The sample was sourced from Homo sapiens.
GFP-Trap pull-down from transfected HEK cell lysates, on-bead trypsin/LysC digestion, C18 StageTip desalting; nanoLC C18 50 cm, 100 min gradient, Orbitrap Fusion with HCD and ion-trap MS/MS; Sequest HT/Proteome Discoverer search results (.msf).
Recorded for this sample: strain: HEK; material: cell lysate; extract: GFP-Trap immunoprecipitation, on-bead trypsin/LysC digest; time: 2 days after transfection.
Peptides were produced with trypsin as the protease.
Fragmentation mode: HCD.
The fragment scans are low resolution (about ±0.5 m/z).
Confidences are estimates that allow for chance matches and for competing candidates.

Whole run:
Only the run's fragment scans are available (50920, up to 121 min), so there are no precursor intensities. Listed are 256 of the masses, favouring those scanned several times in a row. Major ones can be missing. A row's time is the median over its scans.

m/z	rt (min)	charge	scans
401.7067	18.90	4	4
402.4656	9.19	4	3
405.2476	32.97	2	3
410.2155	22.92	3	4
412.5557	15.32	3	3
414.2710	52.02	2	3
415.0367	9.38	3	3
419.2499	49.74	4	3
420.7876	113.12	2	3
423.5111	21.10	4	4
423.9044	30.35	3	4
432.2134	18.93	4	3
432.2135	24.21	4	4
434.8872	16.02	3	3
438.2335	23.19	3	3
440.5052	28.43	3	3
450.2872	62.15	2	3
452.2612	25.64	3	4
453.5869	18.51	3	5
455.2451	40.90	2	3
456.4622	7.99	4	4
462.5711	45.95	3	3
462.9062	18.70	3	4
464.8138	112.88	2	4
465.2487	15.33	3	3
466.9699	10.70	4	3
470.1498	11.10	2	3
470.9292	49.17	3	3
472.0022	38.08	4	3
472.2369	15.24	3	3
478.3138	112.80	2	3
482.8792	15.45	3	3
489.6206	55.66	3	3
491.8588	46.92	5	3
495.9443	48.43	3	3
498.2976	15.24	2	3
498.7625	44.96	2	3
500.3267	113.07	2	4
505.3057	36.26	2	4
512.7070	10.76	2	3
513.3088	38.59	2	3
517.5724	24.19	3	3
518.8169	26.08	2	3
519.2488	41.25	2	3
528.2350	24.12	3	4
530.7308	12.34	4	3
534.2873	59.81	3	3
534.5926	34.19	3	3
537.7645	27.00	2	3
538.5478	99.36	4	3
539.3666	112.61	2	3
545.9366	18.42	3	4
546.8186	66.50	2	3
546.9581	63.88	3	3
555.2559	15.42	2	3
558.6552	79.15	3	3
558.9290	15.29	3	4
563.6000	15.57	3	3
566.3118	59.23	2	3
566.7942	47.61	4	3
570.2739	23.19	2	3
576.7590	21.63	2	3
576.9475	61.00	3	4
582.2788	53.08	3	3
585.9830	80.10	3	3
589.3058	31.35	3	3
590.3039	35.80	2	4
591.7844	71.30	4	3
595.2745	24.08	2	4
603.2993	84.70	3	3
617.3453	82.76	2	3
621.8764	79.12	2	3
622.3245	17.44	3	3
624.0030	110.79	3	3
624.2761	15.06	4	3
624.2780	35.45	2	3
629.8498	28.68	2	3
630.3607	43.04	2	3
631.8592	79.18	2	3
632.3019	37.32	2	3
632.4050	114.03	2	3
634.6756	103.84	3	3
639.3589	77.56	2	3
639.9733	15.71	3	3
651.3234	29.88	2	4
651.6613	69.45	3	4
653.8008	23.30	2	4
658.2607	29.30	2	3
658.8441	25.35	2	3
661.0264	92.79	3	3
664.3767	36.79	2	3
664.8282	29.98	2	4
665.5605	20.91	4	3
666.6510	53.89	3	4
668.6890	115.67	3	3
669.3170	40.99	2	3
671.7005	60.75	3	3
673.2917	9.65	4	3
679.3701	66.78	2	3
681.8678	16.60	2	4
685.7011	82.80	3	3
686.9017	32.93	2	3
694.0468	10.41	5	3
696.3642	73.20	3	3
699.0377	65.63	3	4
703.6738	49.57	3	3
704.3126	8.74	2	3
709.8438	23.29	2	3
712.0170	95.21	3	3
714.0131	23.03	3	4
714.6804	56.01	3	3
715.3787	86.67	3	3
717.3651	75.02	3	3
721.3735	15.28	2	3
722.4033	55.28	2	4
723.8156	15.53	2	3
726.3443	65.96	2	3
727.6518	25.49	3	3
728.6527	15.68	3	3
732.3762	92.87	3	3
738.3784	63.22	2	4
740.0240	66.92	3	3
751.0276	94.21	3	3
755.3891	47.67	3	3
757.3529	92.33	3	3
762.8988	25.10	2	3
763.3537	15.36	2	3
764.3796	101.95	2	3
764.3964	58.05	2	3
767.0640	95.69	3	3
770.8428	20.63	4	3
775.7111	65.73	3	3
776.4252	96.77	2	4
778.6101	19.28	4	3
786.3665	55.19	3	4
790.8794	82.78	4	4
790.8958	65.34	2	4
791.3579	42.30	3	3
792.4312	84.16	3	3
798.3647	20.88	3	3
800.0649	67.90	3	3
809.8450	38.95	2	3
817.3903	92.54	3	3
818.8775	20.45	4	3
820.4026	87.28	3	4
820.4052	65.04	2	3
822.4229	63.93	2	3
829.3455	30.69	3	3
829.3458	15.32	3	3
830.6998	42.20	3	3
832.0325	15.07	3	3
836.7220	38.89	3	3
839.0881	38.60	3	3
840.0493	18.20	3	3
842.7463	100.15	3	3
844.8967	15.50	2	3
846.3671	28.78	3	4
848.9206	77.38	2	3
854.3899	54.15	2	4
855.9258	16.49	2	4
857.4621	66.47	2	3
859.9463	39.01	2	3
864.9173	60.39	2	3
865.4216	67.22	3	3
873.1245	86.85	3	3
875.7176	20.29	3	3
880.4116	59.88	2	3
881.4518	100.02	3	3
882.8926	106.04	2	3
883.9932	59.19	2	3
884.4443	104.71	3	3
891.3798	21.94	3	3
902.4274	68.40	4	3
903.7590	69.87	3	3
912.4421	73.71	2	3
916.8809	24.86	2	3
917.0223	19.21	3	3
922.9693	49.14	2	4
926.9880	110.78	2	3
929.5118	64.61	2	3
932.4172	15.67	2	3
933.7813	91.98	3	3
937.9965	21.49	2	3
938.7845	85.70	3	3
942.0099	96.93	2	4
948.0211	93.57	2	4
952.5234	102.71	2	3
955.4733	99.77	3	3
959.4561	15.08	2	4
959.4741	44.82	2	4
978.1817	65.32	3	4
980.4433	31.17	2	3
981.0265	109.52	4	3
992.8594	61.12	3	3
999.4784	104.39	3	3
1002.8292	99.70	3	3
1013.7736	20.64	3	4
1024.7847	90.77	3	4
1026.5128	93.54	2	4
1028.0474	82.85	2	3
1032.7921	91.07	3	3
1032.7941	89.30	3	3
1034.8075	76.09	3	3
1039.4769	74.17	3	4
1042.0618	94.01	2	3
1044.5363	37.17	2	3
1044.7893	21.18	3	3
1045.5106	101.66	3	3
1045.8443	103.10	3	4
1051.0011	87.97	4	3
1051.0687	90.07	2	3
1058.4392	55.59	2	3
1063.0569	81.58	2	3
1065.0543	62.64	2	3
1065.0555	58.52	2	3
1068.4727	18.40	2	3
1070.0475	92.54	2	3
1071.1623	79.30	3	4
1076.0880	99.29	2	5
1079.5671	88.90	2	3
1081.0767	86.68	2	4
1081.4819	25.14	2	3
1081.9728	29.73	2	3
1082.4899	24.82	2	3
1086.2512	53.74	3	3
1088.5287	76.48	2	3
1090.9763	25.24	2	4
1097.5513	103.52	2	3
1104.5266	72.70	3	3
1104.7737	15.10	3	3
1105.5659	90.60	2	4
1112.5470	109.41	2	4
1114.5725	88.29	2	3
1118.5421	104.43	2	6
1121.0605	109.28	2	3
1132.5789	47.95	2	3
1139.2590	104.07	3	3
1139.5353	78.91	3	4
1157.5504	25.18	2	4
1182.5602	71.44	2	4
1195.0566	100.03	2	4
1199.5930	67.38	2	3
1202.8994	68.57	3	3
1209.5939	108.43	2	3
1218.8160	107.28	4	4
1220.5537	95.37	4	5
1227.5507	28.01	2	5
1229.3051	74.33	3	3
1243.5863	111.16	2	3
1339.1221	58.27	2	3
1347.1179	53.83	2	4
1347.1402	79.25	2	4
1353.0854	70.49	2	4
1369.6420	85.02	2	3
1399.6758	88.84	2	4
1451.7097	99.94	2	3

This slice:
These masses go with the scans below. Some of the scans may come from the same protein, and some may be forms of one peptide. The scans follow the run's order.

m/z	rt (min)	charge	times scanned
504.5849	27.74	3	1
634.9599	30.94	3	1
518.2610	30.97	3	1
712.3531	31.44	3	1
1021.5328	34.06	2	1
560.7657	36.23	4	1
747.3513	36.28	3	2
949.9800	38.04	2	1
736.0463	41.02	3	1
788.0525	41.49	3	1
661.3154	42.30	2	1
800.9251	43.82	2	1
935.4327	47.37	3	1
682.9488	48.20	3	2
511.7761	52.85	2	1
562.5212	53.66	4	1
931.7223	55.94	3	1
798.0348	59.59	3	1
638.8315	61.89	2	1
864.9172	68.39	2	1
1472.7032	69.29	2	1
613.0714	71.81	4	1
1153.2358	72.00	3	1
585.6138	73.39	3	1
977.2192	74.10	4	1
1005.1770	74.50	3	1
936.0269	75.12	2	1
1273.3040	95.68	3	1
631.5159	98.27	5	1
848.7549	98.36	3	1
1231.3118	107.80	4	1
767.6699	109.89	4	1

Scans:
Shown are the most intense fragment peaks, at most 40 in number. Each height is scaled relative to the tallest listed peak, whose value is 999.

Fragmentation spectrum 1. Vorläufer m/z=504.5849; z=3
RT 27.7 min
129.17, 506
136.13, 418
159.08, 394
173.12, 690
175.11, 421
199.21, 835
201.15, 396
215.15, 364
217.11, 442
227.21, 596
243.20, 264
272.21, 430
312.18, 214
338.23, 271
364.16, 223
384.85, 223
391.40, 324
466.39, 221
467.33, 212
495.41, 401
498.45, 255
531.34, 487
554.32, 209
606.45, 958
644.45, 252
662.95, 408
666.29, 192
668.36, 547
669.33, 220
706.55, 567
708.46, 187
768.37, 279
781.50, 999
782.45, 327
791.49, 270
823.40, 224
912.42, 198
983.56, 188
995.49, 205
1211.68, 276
Top candidate: VSISEGDDKIEYR at M+1
P(correct): 0.90
Marked peaks:
- 175.11: y1
- 338.23: y2
- 708.46: y5
- 823.40: y6
- 995.49: y8
- 1211.68: y10
- 606.45: y10^2+
- 662.95: y11^2+
- 706.55: y12^2+
- 466.39: b9^2+
- 159.08: a2
- 272.21: a3
- 136.13: immonium Y

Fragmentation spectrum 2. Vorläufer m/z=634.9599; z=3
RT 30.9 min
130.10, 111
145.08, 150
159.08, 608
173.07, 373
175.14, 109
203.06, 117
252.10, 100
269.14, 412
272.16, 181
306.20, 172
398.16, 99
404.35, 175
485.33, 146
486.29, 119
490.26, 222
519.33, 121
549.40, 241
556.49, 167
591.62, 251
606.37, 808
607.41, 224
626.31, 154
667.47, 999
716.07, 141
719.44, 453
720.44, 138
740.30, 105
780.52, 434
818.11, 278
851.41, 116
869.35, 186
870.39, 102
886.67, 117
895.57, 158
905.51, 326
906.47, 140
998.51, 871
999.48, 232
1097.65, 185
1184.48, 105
Top candidate: MHEDINEEWISDKTR
P(correct): 0.99
Marked peaks:
- 175.14: y1
- 404.35: y3
- 519.33: y4
- 606.37: y5
- 719.44: y6
- 905.51: y7
- 818.11: y13^2+
- 886.67: y14^2+
- 591.62: y14^3+
- 269.14: b2
- 398.16: b3
- 626.31: b5
- 740.30: b6
- 869.35: b7
- 998.51: b8
- 1184.48: b9
- 851.41: b7-H2O
- 159.08: immonium W
- 607.41: y5 M+1
- 720.44: y6 M+1
- 870.39: b7 M+1
- 906.47: y7 M+1
- 999.48: b8 M+1

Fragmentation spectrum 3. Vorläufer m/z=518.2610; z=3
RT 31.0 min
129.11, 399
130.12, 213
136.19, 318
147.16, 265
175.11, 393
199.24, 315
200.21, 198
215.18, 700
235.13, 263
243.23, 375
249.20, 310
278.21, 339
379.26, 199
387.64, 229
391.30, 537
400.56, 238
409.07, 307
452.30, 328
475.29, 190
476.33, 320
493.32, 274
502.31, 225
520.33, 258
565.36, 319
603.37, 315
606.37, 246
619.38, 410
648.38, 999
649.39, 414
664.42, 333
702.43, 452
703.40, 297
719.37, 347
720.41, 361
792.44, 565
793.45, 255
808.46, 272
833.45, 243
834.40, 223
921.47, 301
Top candidate: QHLNLNNAEQLCR
P(correct): 0.90
Marked peaks:
- 175.11: y1
- 278.21: y2
- 391.30: y3
- 648.38: y5
- 719.37: y6
- 833.45: y7
- 379.26: b3
- 493.32: b4
- 606.37: b5
- 720.41: b6
- 502.31: y4-NH3
- 249.20: b2-NH3
- 475.29: b4-H2O
- 649.39: y5 M+1

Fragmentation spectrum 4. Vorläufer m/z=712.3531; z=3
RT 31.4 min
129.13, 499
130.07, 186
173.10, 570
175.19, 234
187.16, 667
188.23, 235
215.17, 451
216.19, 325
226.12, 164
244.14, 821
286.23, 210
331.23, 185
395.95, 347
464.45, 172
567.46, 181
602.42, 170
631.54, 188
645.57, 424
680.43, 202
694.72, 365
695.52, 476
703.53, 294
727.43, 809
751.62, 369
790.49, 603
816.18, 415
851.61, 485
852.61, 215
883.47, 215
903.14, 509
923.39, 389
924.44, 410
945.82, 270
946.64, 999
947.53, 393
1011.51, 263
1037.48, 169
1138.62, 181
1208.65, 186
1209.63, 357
Top candidate: DGASCAELVSFKHPHVANPR
P(correct): 0.90
Marked peaks:
- 175.19: y1
- 790.49: y7
- 395.95: y7^2+
- 464.45: y8^2+
- 645.57: y11^2+
- 694.72: y12^2+
- 751.62: y13^2+
- 816.18: y14^2+
- 851.61: y15^2+
- 903.14: y16^2+
- 946.64: y17^2+
- 631.54: y17^3+
- 173.10: b2
- 244.14: b3
- 331.23: b4
- 1208.65: b12
- 1037.48: y9-H2O
- 226.12: b3-H2O

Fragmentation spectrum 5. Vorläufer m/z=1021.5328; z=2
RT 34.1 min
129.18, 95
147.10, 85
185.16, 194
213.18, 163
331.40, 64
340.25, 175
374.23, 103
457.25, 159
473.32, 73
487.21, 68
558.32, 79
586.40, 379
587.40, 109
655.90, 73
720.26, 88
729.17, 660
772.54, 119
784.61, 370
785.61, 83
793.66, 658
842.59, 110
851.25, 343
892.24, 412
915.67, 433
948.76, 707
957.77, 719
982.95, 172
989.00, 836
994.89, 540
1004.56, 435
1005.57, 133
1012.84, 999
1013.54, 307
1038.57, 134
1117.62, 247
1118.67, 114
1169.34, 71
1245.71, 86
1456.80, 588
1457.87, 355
Top candidate: IVEDEPNKICEADRVAIK
P(correct): 0.90
Marked peaks:
- 147.10: y1
- 331.40: y3
- 586.40: y5
- 772.54: y7
- 1004.56: y9
- 1117.62: y10
- 1245.71: y11
- 1456.80: y13
- 729.17: y13^2+
- 793.66: y14^2+
- 851.25: y15^2+
- 915.67: y16^2+
- 213.18: b2
- 457.25: b4
- 1038.57: b9
- 892.24: b16^2+
- 948.76: b17^2+
- 129.18: y1-H2O
- 784.61: y14-H2O^2+
- 185.16: a2
- 558.32: a5
- 1012.84: precursor-H2O^2+
- 587.40: y5 M+1
- 1005.57: y9 M+1
- 1118.67: y10 M+1
- 1457.87: y13 M+1

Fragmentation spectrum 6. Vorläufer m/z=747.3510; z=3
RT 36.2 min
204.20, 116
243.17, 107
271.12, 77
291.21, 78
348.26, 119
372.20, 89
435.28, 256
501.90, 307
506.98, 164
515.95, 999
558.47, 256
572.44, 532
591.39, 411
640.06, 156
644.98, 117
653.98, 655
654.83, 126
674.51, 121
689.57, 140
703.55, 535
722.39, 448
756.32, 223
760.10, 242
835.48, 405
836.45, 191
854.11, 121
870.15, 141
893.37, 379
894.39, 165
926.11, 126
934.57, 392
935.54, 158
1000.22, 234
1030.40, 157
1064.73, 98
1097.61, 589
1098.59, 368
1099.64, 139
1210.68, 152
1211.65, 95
Top candidate: EELELEEVDLYRMNSQDK
P(correct): 0.90
Marked peaks:
- 591.39: y5
- 722.39: y6
- 760.10: b12^2+
- 372.20: b3 or y3-H2O
- 926.11: b15^2+ or y15-H2O^2+

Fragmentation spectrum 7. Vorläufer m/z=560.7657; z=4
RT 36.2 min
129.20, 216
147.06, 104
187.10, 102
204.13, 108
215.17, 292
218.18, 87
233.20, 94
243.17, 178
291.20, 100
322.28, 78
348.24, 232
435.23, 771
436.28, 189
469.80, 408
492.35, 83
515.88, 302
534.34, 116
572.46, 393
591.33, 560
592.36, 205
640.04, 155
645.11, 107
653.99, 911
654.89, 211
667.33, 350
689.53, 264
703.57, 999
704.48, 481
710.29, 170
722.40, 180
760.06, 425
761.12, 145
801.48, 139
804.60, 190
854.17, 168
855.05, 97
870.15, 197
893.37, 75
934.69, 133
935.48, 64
The same neutral mass as scan 6, at another charge and at about the same time. The peaks in common include scan 6's b12^2+, y5 and y6.
Top candidate: EELELEEVDLYRMNSQDK
P(correct): 0.55
Marked peaks:
- 147.06: y1
- 591.33: y5
- 722.40: y6
- 760.06: b12^2+
- 129.20: y1-H2O
- 592.36: y5 M+1

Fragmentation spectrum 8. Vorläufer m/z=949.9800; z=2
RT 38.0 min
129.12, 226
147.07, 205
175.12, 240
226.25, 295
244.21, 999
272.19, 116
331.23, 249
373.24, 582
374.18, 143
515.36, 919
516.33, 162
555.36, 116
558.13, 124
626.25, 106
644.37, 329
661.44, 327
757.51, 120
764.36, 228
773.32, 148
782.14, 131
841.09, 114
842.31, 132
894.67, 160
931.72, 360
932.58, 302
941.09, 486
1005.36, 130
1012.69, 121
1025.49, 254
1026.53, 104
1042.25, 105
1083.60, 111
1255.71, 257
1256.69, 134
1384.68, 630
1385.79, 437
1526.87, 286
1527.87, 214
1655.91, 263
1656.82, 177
Top candidate: SERPPTILMTEEPSSPK
P(correct): 0.99
Marked peaks:
- 147.07: y1
- 244.21: y2
- 331.23: y3
- 515.36: y5
- 644.37: y6
- 773.32: y7
- 1005.36: y9
- 1526.87: y14
- 842.31: y15^2+
- 373.24: b3
- 894.67: b8
- 1025.49: b9
- 1255.71: b11
- 1384.68: b12
- 1655.91: b15
- 129.12: y1-H2O
- 226.25: y2-H2O
- 626.25: y6-H2O
- 764.36: b7-NH3
- 941.09: precursor-H2O^2+
- 374.18: b3 M+1
- 516.33: y5 M+1
- 1026.53: b9 M+1
- 1256.69: b11 M+1
- 1385.79: b12 M+1
- 1527.87: y14 M+1
- 1656.82: b15 M+1

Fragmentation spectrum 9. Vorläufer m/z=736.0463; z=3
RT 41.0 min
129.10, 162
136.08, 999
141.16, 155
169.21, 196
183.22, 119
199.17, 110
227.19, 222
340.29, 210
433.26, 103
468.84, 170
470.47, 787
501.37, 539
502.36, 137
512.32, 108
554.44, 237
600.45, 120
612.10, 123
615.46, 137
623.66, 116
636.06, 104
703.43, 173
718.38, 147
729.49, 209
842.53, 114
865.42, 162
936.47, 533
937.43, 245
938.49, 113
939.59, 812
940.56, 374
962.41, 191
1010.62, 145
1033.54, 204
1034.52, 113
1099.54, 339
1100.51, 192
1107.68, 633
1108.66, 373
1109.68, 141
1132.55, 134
Top candidate: SNCKPSTFAYPAPLEVPKEK
P(correct): 0.90
Marked peaks:
- 501.37: y4
- 600.45: y5
- 729.49: y6
- 842.53: y7
- 939.59: y8
- 470.47: y8^2+
- 1010.62: y9
- 1107.68: y10
- 554.44: y10^2+
- 636.06: y11^2+
- 433.26: b4
- 718.38: b7
- 865.42: b8
- 936.47: b9
- 468.84: b9^2+
- 1099.54: b10
- 129.10: y1-H2O
- 512.32: b5-H2O
- 136.08: immonium Y
- 502.36: y4 M+1
- 937.43: b9 M+1
- 940.56: y8 M+1
- 1100.51: b10 M+1
- 1108.66: y10 M+1

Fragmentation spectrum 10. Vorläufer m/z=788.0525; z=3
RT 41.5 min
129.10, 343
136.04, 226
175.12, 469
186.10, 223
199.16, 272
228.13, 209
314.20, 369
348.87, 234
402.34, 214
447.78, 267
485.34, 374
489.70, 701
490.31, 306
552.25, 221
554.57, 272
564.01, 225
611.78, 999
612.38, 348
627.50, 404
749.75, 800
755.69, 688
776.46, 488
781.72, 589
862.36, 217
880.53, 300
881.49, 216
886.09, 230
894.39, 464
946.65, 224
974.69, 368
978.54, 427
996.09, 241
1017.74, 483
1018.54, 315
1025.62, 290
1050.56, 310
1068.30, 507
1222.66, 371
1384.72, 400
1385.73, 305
Compared with scan 8, this peptide measures about 463.19 Da heavier. Recurring here: that scan's b9 and b12. Shifted by that mass: that scan's y5 to 978.54 (y9 here).
Top candidate: SERPPTILMTEEPSS[Phospho]PKGAVR
P(correct): 0.95
Marked peaks:
- 175.12: y1
- 402.34: y4
- 627.50: y6
- 314.20: y6^2+
- 881.49: y8
- 978.54: y9
- 554.57: y10^2+
- 447.78: b8^2+
- 1025.62: b9
- 564.01: b10^2+
- 1384.72: b12
- 348.87: y7-H3PO4^2+
- 880.53: y9-H3PO4
- 946.65: y18-H3PO4^2+
- 199.16: b2-H2O
- 755.69: precursor-H3PO4^3+
- 1385.73: b12 M+1

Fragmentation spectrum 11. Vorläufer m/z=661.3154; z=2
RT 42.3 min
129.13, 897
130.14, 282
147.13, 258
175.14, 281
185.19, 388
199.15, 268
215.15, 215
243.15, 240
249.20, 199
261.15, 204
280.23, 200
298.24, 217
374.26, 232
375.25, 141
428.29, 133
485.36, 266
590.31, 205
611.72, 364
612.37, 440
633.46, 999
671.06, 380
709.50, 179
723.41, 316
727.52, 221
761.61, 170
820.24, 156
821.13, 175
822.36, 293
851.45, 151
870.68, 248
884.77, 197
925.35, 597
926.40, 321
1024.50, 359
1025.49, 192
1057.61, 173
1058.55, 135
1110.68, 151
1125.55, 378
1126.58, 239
Top candidate: VPTVCVDMSTNR
P(correct): 0.90
Marked peaks:
- 175.14: y1
- 723.41: y6
- 822.36: y7
- 925.35: y8
- 1024.50: y9
- 1125.55: y10
- 611.72: y11^2+
- 298.24: b3
- 590.31: y5-H2O
- 280.23: b3-H2O
- 926.40: y8 M+1
- 1025.49: y9 M+1
- 1126.58: y10 M+1

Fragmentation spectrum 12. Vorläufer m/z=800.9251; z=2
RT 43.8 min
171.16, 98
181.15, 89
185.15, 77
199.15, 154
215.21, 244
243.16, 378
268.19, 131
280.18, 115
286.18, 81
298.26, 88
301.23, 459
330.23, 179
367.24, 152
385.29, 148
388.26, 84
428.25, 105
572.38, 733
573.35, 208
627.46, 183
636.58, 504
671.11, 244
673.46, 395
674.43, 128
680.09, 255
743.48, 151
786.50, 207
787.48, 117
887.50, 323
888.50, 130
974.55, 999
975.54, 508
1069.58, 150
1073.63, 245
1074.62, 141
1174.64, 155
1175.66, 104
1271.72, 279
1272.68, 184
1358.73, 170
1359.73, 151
Top candidate: LESPTVSTLTPSSPGK
P(correct): 0.99
Marked peaks:
- 301.23: y3
- 388.26: y4
- 572.38: y6
- 673.46: y7
- 786.50: y8
- 887.50: y9
- 974.55: y10
- 1073.63: y11
- 1174.64: y12
- 1271.72: y13
- 636.58: y13^2+
- 1358.73: y14
- 680.09: y14^2+
- 243.16: b2
- 330.23: b3
- 627.46: b6
- 671.11: y14-H2O^2+
- 215.21: a2
- 573.35: y6 M+1
- 674.43: y7 M+1
- 787.48: y8 M+1
- 888.50: y9 M+1
- 975.54: y10 M+1
- 1074.62: y11 M+1
- 1175.66: y12 M+1
- 1272.68: y13 M+1
- 1359.73: y14 M+1

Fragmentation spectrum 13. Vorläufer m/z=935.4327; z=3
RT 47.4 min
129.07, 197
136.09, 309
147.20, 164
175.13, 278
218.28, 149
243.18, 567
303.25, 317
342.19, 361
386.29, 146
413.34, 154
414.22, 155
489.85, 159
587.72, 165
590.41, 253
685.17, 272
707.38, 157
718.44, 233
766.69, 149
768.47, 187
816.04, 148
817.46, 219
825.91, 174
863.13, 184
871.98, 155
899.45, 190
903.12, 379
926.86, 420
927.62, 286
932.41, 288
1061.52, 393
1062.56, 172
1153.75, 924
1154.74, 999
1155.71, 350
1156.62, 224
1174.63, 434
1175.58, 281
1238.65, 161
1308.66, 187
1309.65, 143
Top candidate: TVQHQDCSPLSGDYVIEDVQGDDKR
P(correct): 0.90
Marked peaks:
- 175.13: y1
- 303.25: y2
- 590.41: y5
- 718.44: y6
- 817.46: y7
- 932.41: y8
- 1061.52: y9
- 1174.63: y10
- 1238.65: y22^2+
- 899.45: b8
- 685.17: b13^2+
- 766.69: b14^2+
- 816.04: b15^2+
- 136.09: immonium Y
- 1062.56: y9 M+1
- 1175.58: y10 M+1

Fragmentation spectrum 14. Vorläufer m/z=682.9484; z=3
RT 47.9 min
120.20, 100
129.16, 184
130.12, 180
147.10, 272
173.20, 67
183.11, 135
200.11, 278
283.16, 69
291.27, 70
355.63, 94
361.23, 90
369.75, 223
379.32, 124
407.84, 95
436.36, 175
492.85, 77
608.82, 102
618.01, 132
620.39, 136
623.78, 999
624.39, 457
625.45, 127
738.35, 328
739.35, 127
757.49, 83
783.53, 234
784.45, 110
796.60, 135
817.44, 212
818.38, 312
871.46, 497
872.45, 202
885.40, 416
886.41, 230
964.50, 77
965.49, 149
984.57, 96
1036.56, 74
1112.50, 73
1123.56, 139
Top candidate: unassigned

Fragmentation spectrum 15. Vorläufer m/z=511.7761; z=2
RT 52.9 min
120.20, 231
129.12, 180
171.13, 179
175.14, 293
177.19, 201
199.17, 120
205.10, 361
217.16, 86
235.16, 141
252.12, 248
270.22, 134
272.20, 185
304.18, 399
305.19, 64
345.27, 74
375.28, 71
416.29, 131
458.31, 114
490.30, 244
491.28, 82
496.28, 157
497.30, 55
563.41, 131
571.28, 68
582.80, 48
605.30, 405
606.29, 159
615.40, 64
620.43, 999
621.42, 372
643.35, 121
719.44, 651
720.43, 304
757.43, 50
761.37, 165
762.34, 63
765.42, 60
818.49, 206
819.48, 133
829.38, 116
Top candidate: TCVVGFAGLR
P(correct): 0.90
Marked peaks:
- 175.14: y1
- 345.27: y3
- 416.29: y4
- 563.41: y5
- 620.43: y6
- 719.44: y7
- 818.49: y8
- 205.10: b2
- 304.18: b3
- 270.22: y2-H2O
- 177.19: a2
- 375.28: a4
- 120.20: immonium F
- 621.42: y6 M+1
- 720.43: y7 M+1
- 819.48: y8 M+1

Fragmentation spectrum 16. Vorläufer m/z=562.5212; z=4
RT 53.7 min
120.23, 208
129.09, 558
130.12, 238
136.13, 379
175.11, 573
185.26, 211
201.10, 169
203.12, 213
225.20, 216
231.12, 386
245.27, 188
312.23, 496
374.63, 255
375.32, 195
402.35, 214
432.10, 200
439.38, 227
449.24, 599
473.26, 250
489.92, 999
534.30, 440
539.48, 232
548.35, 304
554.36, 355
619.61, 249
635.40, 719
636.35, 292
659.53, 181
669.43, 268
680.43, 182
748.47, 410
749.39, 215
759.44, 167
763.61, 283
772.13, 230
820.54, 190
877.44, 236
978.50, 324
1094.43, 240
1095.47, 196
Top candidate: NPFIHLDDDCVTELSVHHR
P(correct): 0.90
Marked peaks:
- 175.11: y1
- 312.23: y2
- 449.24: y3
- 225.20: y3^2+
- 548.35: y4
- 635.40: y5
- 748.47: y6
- 877.44: y7
- 439.38: y7^2+
- 978.50: y8
- 489.92: y8^2+
- 539.48: y9^2+
- 763.61: y13^2+
- 534.30: b9^2+
- 120.23: immonium F
- 636.35: y5 M+1
- 749.39: y6 M+1

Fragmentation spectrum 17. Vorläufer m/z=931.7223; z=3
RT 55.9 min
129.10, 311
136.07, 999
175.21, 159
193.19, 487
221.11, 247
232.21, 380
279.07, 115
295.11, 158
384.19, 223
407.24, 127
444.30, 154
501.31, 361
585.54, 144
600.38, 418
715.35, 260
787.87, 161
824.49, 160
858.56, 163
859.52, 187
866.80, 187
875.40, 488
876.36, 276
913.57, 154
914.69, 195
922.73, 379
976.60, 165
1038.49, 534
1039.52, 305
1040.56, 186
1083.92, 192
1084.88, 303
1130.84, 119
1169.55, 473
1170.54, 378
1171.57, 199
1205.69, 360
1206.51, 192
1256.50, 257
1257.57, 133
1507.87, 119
Top candidate: GYYNQSEAGSHTLQ[+0.9840]SMYGCDVGPDGR
P(correct): 0.30
Competing matches: GYYN[+0.9840]QSEAGSHTLQSMYGCDVGPDGR [0.30]; GYYNQ[+0.9840]SEAGSHTLQSMYGCDVGPDGR [0.25]
The doubt is over which residue is modified.
Marked peaks for the first candidate:
- 175.21: y1
- 232.21: y2
- 444.30: y4
- 501.31: y5
- 600.38: y6
- 715.35: y7
- 875.40: y9
- 1038.49: y10
- 1169.55: y11
- 585.54: y11^2+
- 1256.50: y12
- 976.60: y19^2+
- 1084.88: y21^2+
- 1205.69: y23^2+
- 858.56: y24^3+
- 221.11: b2
- 384.19: b3
- 193.19: a2
- 136.07: immonium Y
- 876.36: y9 M+1
- 1039.52: y10 M+1
- 1170.54: y11 M+1
- 1257.57: y12 M+1

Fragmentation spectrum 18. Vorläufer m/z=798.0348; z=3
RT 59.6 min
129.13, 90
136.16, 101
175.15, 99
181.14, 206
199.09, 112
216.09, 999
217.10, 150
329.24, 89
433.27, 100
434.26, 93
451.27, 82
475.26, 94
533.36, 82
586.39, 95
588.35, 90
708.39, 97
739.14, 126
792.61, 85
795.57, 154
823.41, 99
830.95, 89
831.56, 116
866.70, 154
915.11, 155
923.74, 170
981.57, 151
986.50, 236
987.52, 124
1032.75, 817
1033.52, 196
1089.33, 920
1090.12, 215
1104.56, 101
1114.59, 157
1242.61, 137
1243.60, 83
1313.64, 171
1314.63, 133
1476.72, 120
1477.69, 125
Top candidate: SQICDNAALYAQKYDEEFQR
P(correct): 0.90
Marked peaks:
- 175.15: y1
- 708.39: y5
- 823.41: y6
- 986.50: y7
- 1114.59: y8
- 1242.61: y9
- 1313.64: y10
- 1476.72: y11
- 739.14: y11^2+
- 795.57: y12^2+
- 830.95: y13^2+
- 866.70: y14^2+
- 923.74: y15^2+
- 1032.75: y17^2+
- 1089.33: y18^2+
- 216.09: b2
- 329.24: b3
- 433.27: y3-NH3
- 199.09: b2-NH3
- 136.16: immonium Y
- 987.52: y7 M+1
- 1243.60: y9 M+1
- 1314.63: y10 M+1
- 1477.69: y11 M+1

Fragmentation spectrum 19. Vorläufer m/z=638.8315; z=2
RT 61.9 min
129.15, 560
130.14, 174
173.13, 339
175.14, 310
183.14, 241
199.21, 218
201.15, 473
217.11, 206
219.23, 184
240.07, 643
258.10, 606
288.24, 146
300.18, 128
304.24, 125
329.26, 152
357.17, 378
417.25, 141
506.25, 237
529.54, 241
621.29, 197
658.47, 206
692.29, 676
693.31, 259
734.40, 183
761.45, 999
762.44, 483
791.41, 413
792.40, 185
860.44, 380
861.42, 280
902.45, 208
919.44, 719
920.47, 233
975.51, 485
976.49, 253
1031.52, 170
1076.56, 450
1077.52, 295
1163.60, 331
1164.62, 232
Top candidate: LSTDVCEQILR
P(correct): 0.90
Marked peaks:
- 175.14: y1
- 288.24: y2
- 658.47: y5
- 761.45: y6
- 860.44: y7
- 975.51: y8
- 1076.56: y9
- 1163.60: y10
- 201.15: b2
- 417.25: b4
- 183.14: b2-H2O
- 173.13: a2
- 762.44: y6 M+1
- 976.49: y8 M+1
- 1077.52: y9 M+1
- 1164.62: y10 M+1

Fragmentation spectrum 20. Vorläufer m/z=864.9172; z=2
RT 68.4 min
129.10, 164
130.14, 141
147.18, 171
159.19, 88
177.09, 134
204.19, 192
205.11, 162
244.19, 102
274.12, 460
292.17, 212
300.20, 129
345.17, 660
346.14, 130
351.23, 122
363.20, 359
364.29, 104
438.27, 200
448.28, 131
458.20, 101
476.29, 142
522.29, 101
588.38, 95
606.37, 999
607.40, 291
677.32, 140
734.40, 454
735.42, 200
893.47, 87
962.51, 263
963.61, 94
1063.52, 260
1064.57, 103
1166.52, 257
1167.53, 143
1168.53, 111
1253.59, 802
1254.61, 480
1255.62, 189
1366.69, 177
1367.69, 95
Top candidate: GFSAISCTVEGAPASFGK
P(correct): 0.90
Marked peaks:
- 147.18: y1
- 204.19: y2
- 351.23: y3
- 438.27: y4
- 606.37: y6
- 677.32: y7
- 734.40: y8
- 962.51: y10
- 1063.52: y11
- 1166.52: y12
- 1253.59: y13
- 1366.69: y14
- 205.11: b2
- 292.17: b3
- 363.20: b4
- 476.29: b5
- 129.10: y1-H2O
- 588.38: y6-H2O
- 274.12: b3-H2O
- 345.17: b4-H2O
- 458.20: b5-H2O
- 177.09: a2
- 448.28: a5
- 364.29: b4 M+1
- 607.40: y6 M+1
- 735.42: y8 M+1
- 963.61: y10 M+1
- 1064.57: y11 M+1
- 1167.53: y12 M+1
- 1254.61: y13 M+1
- 1367.69: y14 M+1

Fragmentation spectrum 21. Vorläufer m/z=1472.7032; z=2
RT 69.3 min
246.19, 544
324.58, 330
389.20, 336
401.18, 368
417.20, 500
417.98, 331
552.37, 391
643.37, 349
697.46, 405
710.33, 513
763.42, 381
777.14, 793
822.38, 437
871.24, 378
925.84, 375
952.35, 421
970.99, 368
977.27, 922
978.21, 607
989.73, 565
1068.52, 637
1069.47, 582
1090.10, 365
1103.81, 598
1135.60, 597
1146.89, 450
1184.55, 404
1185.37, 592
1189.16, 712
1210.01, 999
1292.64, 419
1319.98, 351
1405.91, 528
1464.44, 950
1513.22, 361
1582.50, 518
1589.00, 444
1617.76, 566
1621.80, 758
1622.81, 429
Top candidate: FASEIAGVDDLGTTGRGNDMQVGTYIEK
P(correct): 0.60
Marked peaks:
- 389.20: y3
- 552.37: y4
- 710.33: y6
- 1068.52: y9
- 417.20: b4-H2O

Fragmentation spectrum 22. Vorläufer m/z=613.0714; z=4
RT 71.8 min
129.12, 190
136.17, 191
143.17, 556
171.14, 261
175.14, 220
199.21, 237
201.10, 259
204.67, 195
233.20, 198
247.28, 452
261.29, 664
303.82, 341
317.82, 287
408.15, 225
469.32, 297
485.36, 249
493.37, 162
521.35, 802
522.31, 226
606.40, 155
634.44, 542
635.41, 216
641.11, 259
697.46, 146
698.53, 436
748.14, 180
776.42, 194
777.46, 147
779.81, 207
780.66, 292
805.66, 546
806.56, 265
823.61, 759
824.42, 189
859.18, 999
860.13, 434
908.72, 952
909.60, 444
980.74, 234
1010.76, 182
Top candidate: RHNLIVASYDVVRNDIDFFR
P(correct): 0.99
Marked peaks:
- 175.14: y1
- 469.32: y3
- 697.46: y5
- 641.11: y10^2+
- 698.53: y11^2+
- 779.81: y12^2+
- 823.61: y13^2+
- 859.18: y14^2+
- 908.72: y15^2+
- 408.15: b3
- 204.67: b3^2+
- 521.35: b4
- 261.29: b4^2+
- 634.44: b5
- 317.82: b5^2+
- 129.12: a1
- 493.37: a4
- 606.40: a5 or y15^3+
- 136.17: immonium Y
- 522.31: b4 M+1
- 635.41: b5 M+1

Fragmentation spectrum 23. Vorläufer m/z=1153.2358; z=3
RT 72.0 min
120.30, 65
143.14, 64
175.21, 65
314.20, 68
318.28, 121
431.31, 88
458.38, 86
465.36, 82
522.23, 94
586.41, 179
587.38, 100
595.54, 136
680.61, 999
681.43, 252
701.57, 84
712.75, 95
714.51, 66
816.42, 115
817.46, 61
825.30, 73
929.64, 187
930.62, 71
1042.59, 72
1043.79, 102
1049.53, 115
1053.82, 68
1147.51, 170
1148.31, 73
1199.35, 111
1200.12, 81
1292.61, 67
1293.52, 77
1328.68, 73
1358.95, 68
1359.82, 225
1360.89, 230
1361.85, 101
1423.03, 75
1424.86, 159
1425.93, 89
Top candidate: NAQGKDQMWYEDALASSHPIILYLHGNAGTR at M+1
P(correct): 0.90
Marked peaks:
- 175.21: y1
- 1424.86: y13
- 1053.82: y20^2+
- 1292.61: y23^2+
- 314.20: b3
- 586.41: a6
- 816.42: y15-NH3^2+ or y15-H2O^2+
- 1425.93: y13 M+1

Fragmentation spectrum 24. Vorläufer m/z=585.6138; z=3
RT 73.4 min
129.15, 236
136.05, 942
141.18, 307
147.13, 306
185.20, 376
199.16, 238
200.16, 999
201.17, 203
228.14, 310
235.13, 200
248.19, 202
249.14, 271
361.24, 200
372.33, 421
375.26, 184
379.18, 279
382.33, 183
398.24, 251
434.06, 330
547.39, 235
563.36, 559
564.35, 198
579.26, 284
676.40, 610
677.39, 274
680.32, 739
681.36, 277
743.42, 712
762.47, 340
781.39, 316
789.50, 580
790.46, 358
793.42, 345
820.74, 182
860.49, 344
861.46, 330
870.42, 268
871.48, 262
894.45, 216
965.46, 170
Top candidate: NLFEDQNTLTSICEK
P(correct): 0.90
Marked peaks:
- 147.13: y1
- 379.18: y3
- 579.26: y5
- 680.32: y6
- 793.42: y7
- 894.45: y8
- 820.74: y14^2+
- 228.14: b2
- 375.26: b3
- 129.15: y1-H2O
- 361.24: y3-H2O
- 200.16: a2
- 681.36: y6 M+1

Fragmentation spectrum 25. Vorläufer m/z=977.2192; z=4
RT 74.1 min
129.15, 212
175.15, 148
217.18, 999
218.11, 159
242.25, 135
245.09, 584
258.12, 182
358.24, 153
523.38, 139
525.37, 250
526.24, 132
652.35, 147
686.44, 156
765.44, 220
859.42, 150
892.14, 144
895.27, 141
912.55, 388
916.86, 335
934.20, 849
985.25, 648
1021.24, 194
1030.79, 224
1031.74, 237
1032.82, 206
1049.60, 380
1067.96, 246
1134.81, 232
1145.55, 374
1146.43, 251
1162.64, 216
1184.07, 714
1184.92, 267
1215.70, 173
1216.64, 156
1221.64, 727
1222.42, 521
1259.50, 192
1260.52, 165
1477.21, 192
Top candidate: M[+15.9949]LLDSEQHPCQLKD[-18.0106]NVCSPGGATIHALHFLESGGFR
P(correct): 0.20
Competing matches: M[+15.9949]LLDSEQHPCQLKDNVCS[-18.0106]PGGATIHALHFLESGGFR [0.10]
The doubt is over which residue is modified.
Marked peaks for the first candidate:
- 175.15: y1
- 523.38: y5
- 652.35: y6
- 765.44: y7
- 912.55: y8
- 1049.60: y9
- 1162.64: y10
- 934.20: y18^2+
- 1184.07: y23^2+
- 1067.96: y30^3+
- 892.14: b25^3+
- 1215.70: y11-H2O
- 525.37: y9^2+ or b9-H2O^2+

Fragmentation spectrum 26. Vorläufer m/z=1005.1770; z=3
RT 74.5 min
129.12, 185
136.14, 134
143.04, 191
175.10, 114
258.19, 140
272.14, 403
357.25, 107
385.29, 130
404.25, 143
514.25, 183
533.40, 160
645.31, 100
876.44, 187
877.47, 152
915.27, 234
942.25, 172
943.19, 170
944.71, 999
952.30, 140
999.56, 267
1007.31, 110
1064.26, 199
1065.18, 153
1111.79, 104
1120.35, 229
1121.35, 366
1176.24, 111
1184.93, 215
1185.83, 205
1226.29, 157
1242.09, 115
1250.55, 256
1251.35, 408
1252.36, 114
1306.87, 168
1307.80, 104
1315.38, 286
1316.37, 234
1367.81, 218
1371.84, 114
Top candidate: AAELEMELN[Deamidated]EHSLVIDTLKEVDETRK
P(correct): 0.55
Marked peaks:
- 404.25: y3
- 533.40: y4
- 876.44: y7
- 942.25: y16^2+
- 1064.26: y18^2+
- 1184.93: y20^2+
- 1315.38: y22^2+
- 1371.84: y23^2+
- 143.04: b2
- 272.14: b3
- 385.29: b4
- 514.25: b5
- 645.31: b6
- 129.12: y1-H2O
- 1111.79: y19-H2O^2+
- 1176.24: y20-H2O^2+
- 357.25: a4
- 1242.09: y21-NH3^2+ or y21-H2O^2+
- 1250.55: b11-H2O or y21^2+
- 999.56: precursor-H2O^3+

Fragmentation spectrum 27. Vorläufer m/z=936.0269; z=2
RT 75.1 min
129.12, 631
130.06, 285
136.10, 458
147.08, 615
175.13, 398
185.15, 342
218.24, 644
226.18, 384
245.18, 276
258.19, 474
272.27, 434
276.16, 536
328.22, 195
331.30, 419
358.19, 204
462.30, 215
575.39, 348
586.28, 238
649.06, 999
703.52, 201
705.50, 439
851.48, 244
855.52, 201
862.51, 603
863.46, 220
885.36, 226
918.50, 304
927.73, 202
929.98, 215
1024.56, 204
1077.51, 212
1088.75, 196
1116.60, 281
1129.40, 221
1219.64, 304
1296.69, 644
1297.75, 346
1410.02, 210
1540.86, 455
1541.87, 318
Top candidate: LNNQERVTLLDLMIAK
P(correct): 0.90
Marked peaks:
- 147.08: y1
- 218.24: y2
- 331.30: y3
- 462.30: y4
- 575.39: y5
- 1116.60: y10
- 1296.69: b11
- 649.06: b11^2+
- 705.50: b12^2+
- 1540.86: b13
- 129.12: y1-H2O
- 1297.75: b11 M+1
- 1541.87: b13 M+1

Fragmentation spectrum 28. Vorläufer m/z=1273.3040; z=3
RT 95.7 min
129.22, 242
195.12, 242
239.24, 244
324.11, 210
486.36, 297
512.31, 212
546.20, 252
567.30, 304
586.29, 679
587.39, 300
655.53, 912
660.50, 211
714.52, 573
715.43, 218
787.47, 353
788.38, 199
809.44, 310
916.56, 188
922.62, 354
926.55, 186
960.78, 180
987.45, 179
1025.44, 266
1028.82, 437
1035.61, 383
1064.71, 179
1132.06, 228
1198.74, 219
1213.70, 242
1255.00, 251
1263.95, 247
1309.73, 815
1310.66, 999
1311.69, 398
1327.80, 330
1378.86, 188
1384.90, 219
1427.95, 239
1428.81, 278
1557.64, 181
Top candidate: GHYQPLLLLYADPQGTPVSTQDLPPQAEFQSYSR at M+1
P(correct): 0.90
Marked peaks:
- 512.31: y4
- 787.47: y6
- 916.56: y7
- 987.45: y8
- 1309.73: y11
- 655.53: y11^2+
- 1025.44: y18^2+
- 195.12: b2
- 486.36: b4
- 809.44: b7
- 922.62: b8
- 1035.61: b9
- 1198.74: b10
- 1384.90: b12
- 1255.00: b23^2+
- 788.38: y6 M+1

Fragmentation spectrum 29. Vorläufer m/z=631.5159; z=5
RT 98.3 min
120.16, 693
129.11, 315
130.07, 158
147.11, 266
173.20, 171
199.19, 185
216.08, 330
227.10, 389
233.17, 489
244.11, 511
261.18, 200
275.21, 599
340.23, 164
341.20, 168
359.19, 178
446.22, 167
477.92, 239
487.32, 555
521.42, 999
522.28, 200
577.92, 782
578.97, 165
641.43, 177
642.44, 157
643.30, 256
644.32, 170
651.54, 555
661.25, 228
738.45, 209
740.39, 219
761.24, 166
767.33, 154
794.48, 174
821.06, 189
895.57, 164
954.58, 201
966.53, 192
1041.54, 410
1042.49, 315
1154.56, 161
Top candidate: NEDSQSIVWVHAFPELFLSCLNHPDKK
P(correct): 0.90
Marked peaks:
- 147.11: y1
- 275.21: y2
- 487.32: y4
- 738.45: y6
- 954.58: y8
- 477.92: y8^2+
- 1041.54: y9
- 521.42: y9^2+
- 1154.56: y10
- 577.92: y10^2+
- 651.54: y11^2+
- 821.06: y14^2+
- 761.24: y19^3+
- 794.48: y20^3+
- 244.11: b2
- 359.19: b3
- 446.22: b4
- 661.25: b6
- 129.11: y1-H2O
- 227.10: b2-NH3
- 341.20: b3-H2O
- 643.30: b6-H2O
- 216.08: a2
- 120.16: immonium F
- 1042.49: y9 M+1

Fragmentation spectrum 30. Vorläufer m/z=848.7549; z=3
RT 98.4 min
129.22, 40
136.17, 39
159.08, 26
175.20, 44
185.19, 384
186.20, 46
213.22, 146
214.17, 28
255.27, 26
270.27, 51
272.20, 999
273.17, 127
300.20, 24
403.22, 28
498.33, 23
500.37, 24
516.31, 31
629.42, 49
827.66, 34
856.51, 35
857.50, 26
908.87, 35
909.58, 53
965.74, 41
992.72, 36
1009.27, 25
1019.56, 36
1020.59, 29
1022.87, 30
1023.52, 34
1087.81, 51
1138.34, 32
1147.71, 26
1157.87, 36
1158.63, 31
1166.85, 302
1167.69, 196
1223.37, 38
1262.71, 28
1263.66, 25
Top candidate: VLGTEDLYDYIDKYNIELDPR
P(correct): 0.99
Marked peaks:
- 175.20: y1
- 272.20: y2
- 629.42: y5
- 856.51: y7
- 1019.56: y8
- 1147.71: y9
- 1262.71: y10
- 827.66: y13^2+
- 965.74: y15^2+
- 1087.81: y17^2+
- 1138.34: y18^2+
- 1166.85: y19^2+
- 1223.37: y20^2+
- 213.22: b2
- 270.27: b3
- 255.27: y2-NH3
- 185.19: a2
- 136.17: immonium Y
- 1020.59: y8 M+1
- 1263.66: y10 M+1

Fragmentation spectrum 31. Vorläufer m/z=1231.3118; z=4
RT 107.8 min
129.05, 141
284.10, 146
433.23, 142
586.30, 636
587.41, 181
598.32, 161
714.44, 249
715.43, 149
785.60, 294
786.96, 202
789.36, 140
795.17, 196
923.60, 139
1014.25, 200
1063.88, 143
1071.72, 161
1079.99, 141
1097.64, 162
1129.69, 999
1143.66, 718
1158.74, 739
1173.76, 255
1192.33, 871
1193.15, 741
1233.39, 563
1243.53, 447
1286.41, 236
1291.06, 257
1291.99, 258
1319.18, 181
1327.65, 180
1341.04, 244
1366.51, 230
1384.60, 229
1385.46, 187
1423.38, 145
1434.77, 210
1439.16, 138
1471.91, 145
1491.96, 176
Top candidate: no confident match

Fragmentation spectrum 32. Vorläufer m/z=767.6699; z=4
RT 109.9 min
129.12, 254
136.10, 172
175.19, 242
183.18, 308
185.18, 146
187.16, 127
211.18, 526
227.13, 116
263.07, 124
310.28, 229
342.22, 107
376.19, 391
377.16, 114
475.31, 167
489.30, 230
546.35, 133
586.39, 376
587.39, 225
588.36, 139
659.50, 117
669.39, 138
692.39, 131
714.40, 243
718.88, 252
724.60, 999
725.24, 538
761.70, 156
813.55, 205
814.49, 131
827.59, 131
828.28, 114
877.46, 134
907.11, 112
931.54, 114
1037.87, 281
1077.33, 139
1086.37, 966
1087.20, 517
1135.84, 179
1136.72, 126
Top candidate: FDILVPIVPPQGTMFVLEMRDPALGRR
P(correct): 0.90
Marked peaks:
- 175.19: y1
- 669.39: y6
- 1037.87: y18^2+
- 692.39: y18^3+
- 1086.37: y19^2+
- 724.60: y19^3+
- 1135.84: y20^2+
- 827.59: y22^3+
- 263.07: b2
- 376.19: b3
- 489.30: b4
- 546.35: b10^2+
- 1077.33: y19-H2O^2+
- 377.16: b3 M+1

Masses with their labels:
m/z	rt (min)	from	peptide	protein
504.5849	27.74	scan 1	VSISEGDDKIEYR at M+1	FBL
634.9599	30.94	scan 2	MHEDINEEWISDKTR	NDUFS1
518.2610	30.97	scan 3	QHLNLNNAEQLCR	ABHD16A
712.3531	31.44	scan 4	DGASCAELVSFKHPHVANPR	PCID2
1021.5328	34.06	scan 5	IVEDEPNKICEADRVAIK	CSE1L
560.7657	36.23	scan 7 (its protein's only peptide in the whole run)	EELELEEVDLYRMNSQDK (uncertain)	PDZRN3, if the peptide is right (rests on one peptide)
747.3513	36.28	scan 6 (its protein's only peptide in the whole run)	EELELEEVDLYRMNSQDK	PDZRN3 (rests on one peptide)
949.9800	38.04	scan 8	SERPPTILMTEEPSSPK	CARMIL1
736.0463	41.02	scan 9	SNCKPSTFAYPAPLEVPKEK	PSMD1
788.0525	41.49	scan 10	SERPPTILMTEEPSS[Phospho]PKGAVR	CARMIL1
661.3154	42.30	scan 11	VPTVCVDMSTNR	ARAF
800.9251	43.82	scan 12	LESPTVSTLTPSSPGK	PYCR2
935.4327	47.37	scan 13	TVQHQDCSPLSGDYVIEDVQGDDKR	METTL13
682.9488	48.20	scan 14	unknown	-
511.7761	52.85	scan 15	TCVVGFAGLR	TELO2
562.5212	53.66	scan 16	NPFIHLDDDCVTELSVHHR	MELK
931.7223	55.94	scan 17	GYYNQSEAGSHTLQ[+0.9840]SMYGCDVGPDGR (only a guess)	HLA-B, if the peptide is right
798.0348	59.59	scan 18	SQICDNAALYAQKYDEEFQR	CSE1L
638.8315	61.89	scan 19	LSTDVCEQILR	CARMIL1
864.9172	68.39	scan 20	GFSAISCTVEGAPASFGK	MVB12A
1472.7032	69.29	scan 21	FASEIAGVDDLGTTGRGNDMQVGTYIEK (uncertain)	NDUFS1, if the peptide is right
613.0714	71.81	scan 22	RHNLIVASYDVVRNDIDFFR	BTAF1
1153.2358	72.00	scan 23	NAQGKDQMWYEDALASSHPIILYLHGNAGTR at M+1	ABHD12
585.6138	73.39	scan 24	NLFEDQNTLTSICEK	CSE1L
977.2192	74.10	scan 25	M[+15.9949]LLDSEQHPCQLKD[-18.0106]NVCSPGGATIHALHFLESGGFR (only a guess)	PYCR2, if the peptide is right
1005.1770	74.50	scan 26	AAELEMELN[Deamidated]EHSLVIDTLKEVDETRK (uncertain)	PFDN2, if the peptide is right
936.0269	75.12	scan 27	LNNQERVTLLDLMIAK	ATXN10
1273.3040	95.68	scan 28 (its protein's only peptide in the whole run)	GHYQPLLLLYADPQGTPVSTQDLPPQAEFQSYSR at M+1	USP54 (rests on one peptide)
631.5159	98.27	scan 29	NEDSQSIVWVHAFPELFLSCLNHPDKK	ATXN10
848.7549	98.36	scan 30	VLGTEDLYDYIDKYNIELDPR	CSNK2A1
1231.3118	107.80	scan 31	unknown	-
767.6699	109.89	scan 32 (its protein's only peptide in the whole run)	FDILVPIVPPQGTMFVLEMRDPALGRR	ITPRIPL1 (rests on one peptide)

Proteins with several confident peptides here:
- Scans 5, 18 and 24: 3 peptides of Exportin-2 (CSE1L, P55060). These scans cover residues 76-93, 269-288 and 332-346 of its 971 residues.
- Scans 8, 10 and 19: 3 peptides of F-actin-uncapping protein LRRC16A (CARMIL1, Q5VZK9). These scans cover residues 230-240 and 1080-1100 of its 1371 residues.
- Scans 27 and 29: 2 peptides of Ataxin-10 (ATXN10, Q9UBB4). These scans cover residues 146-172 and 238-253 of its 475 residues.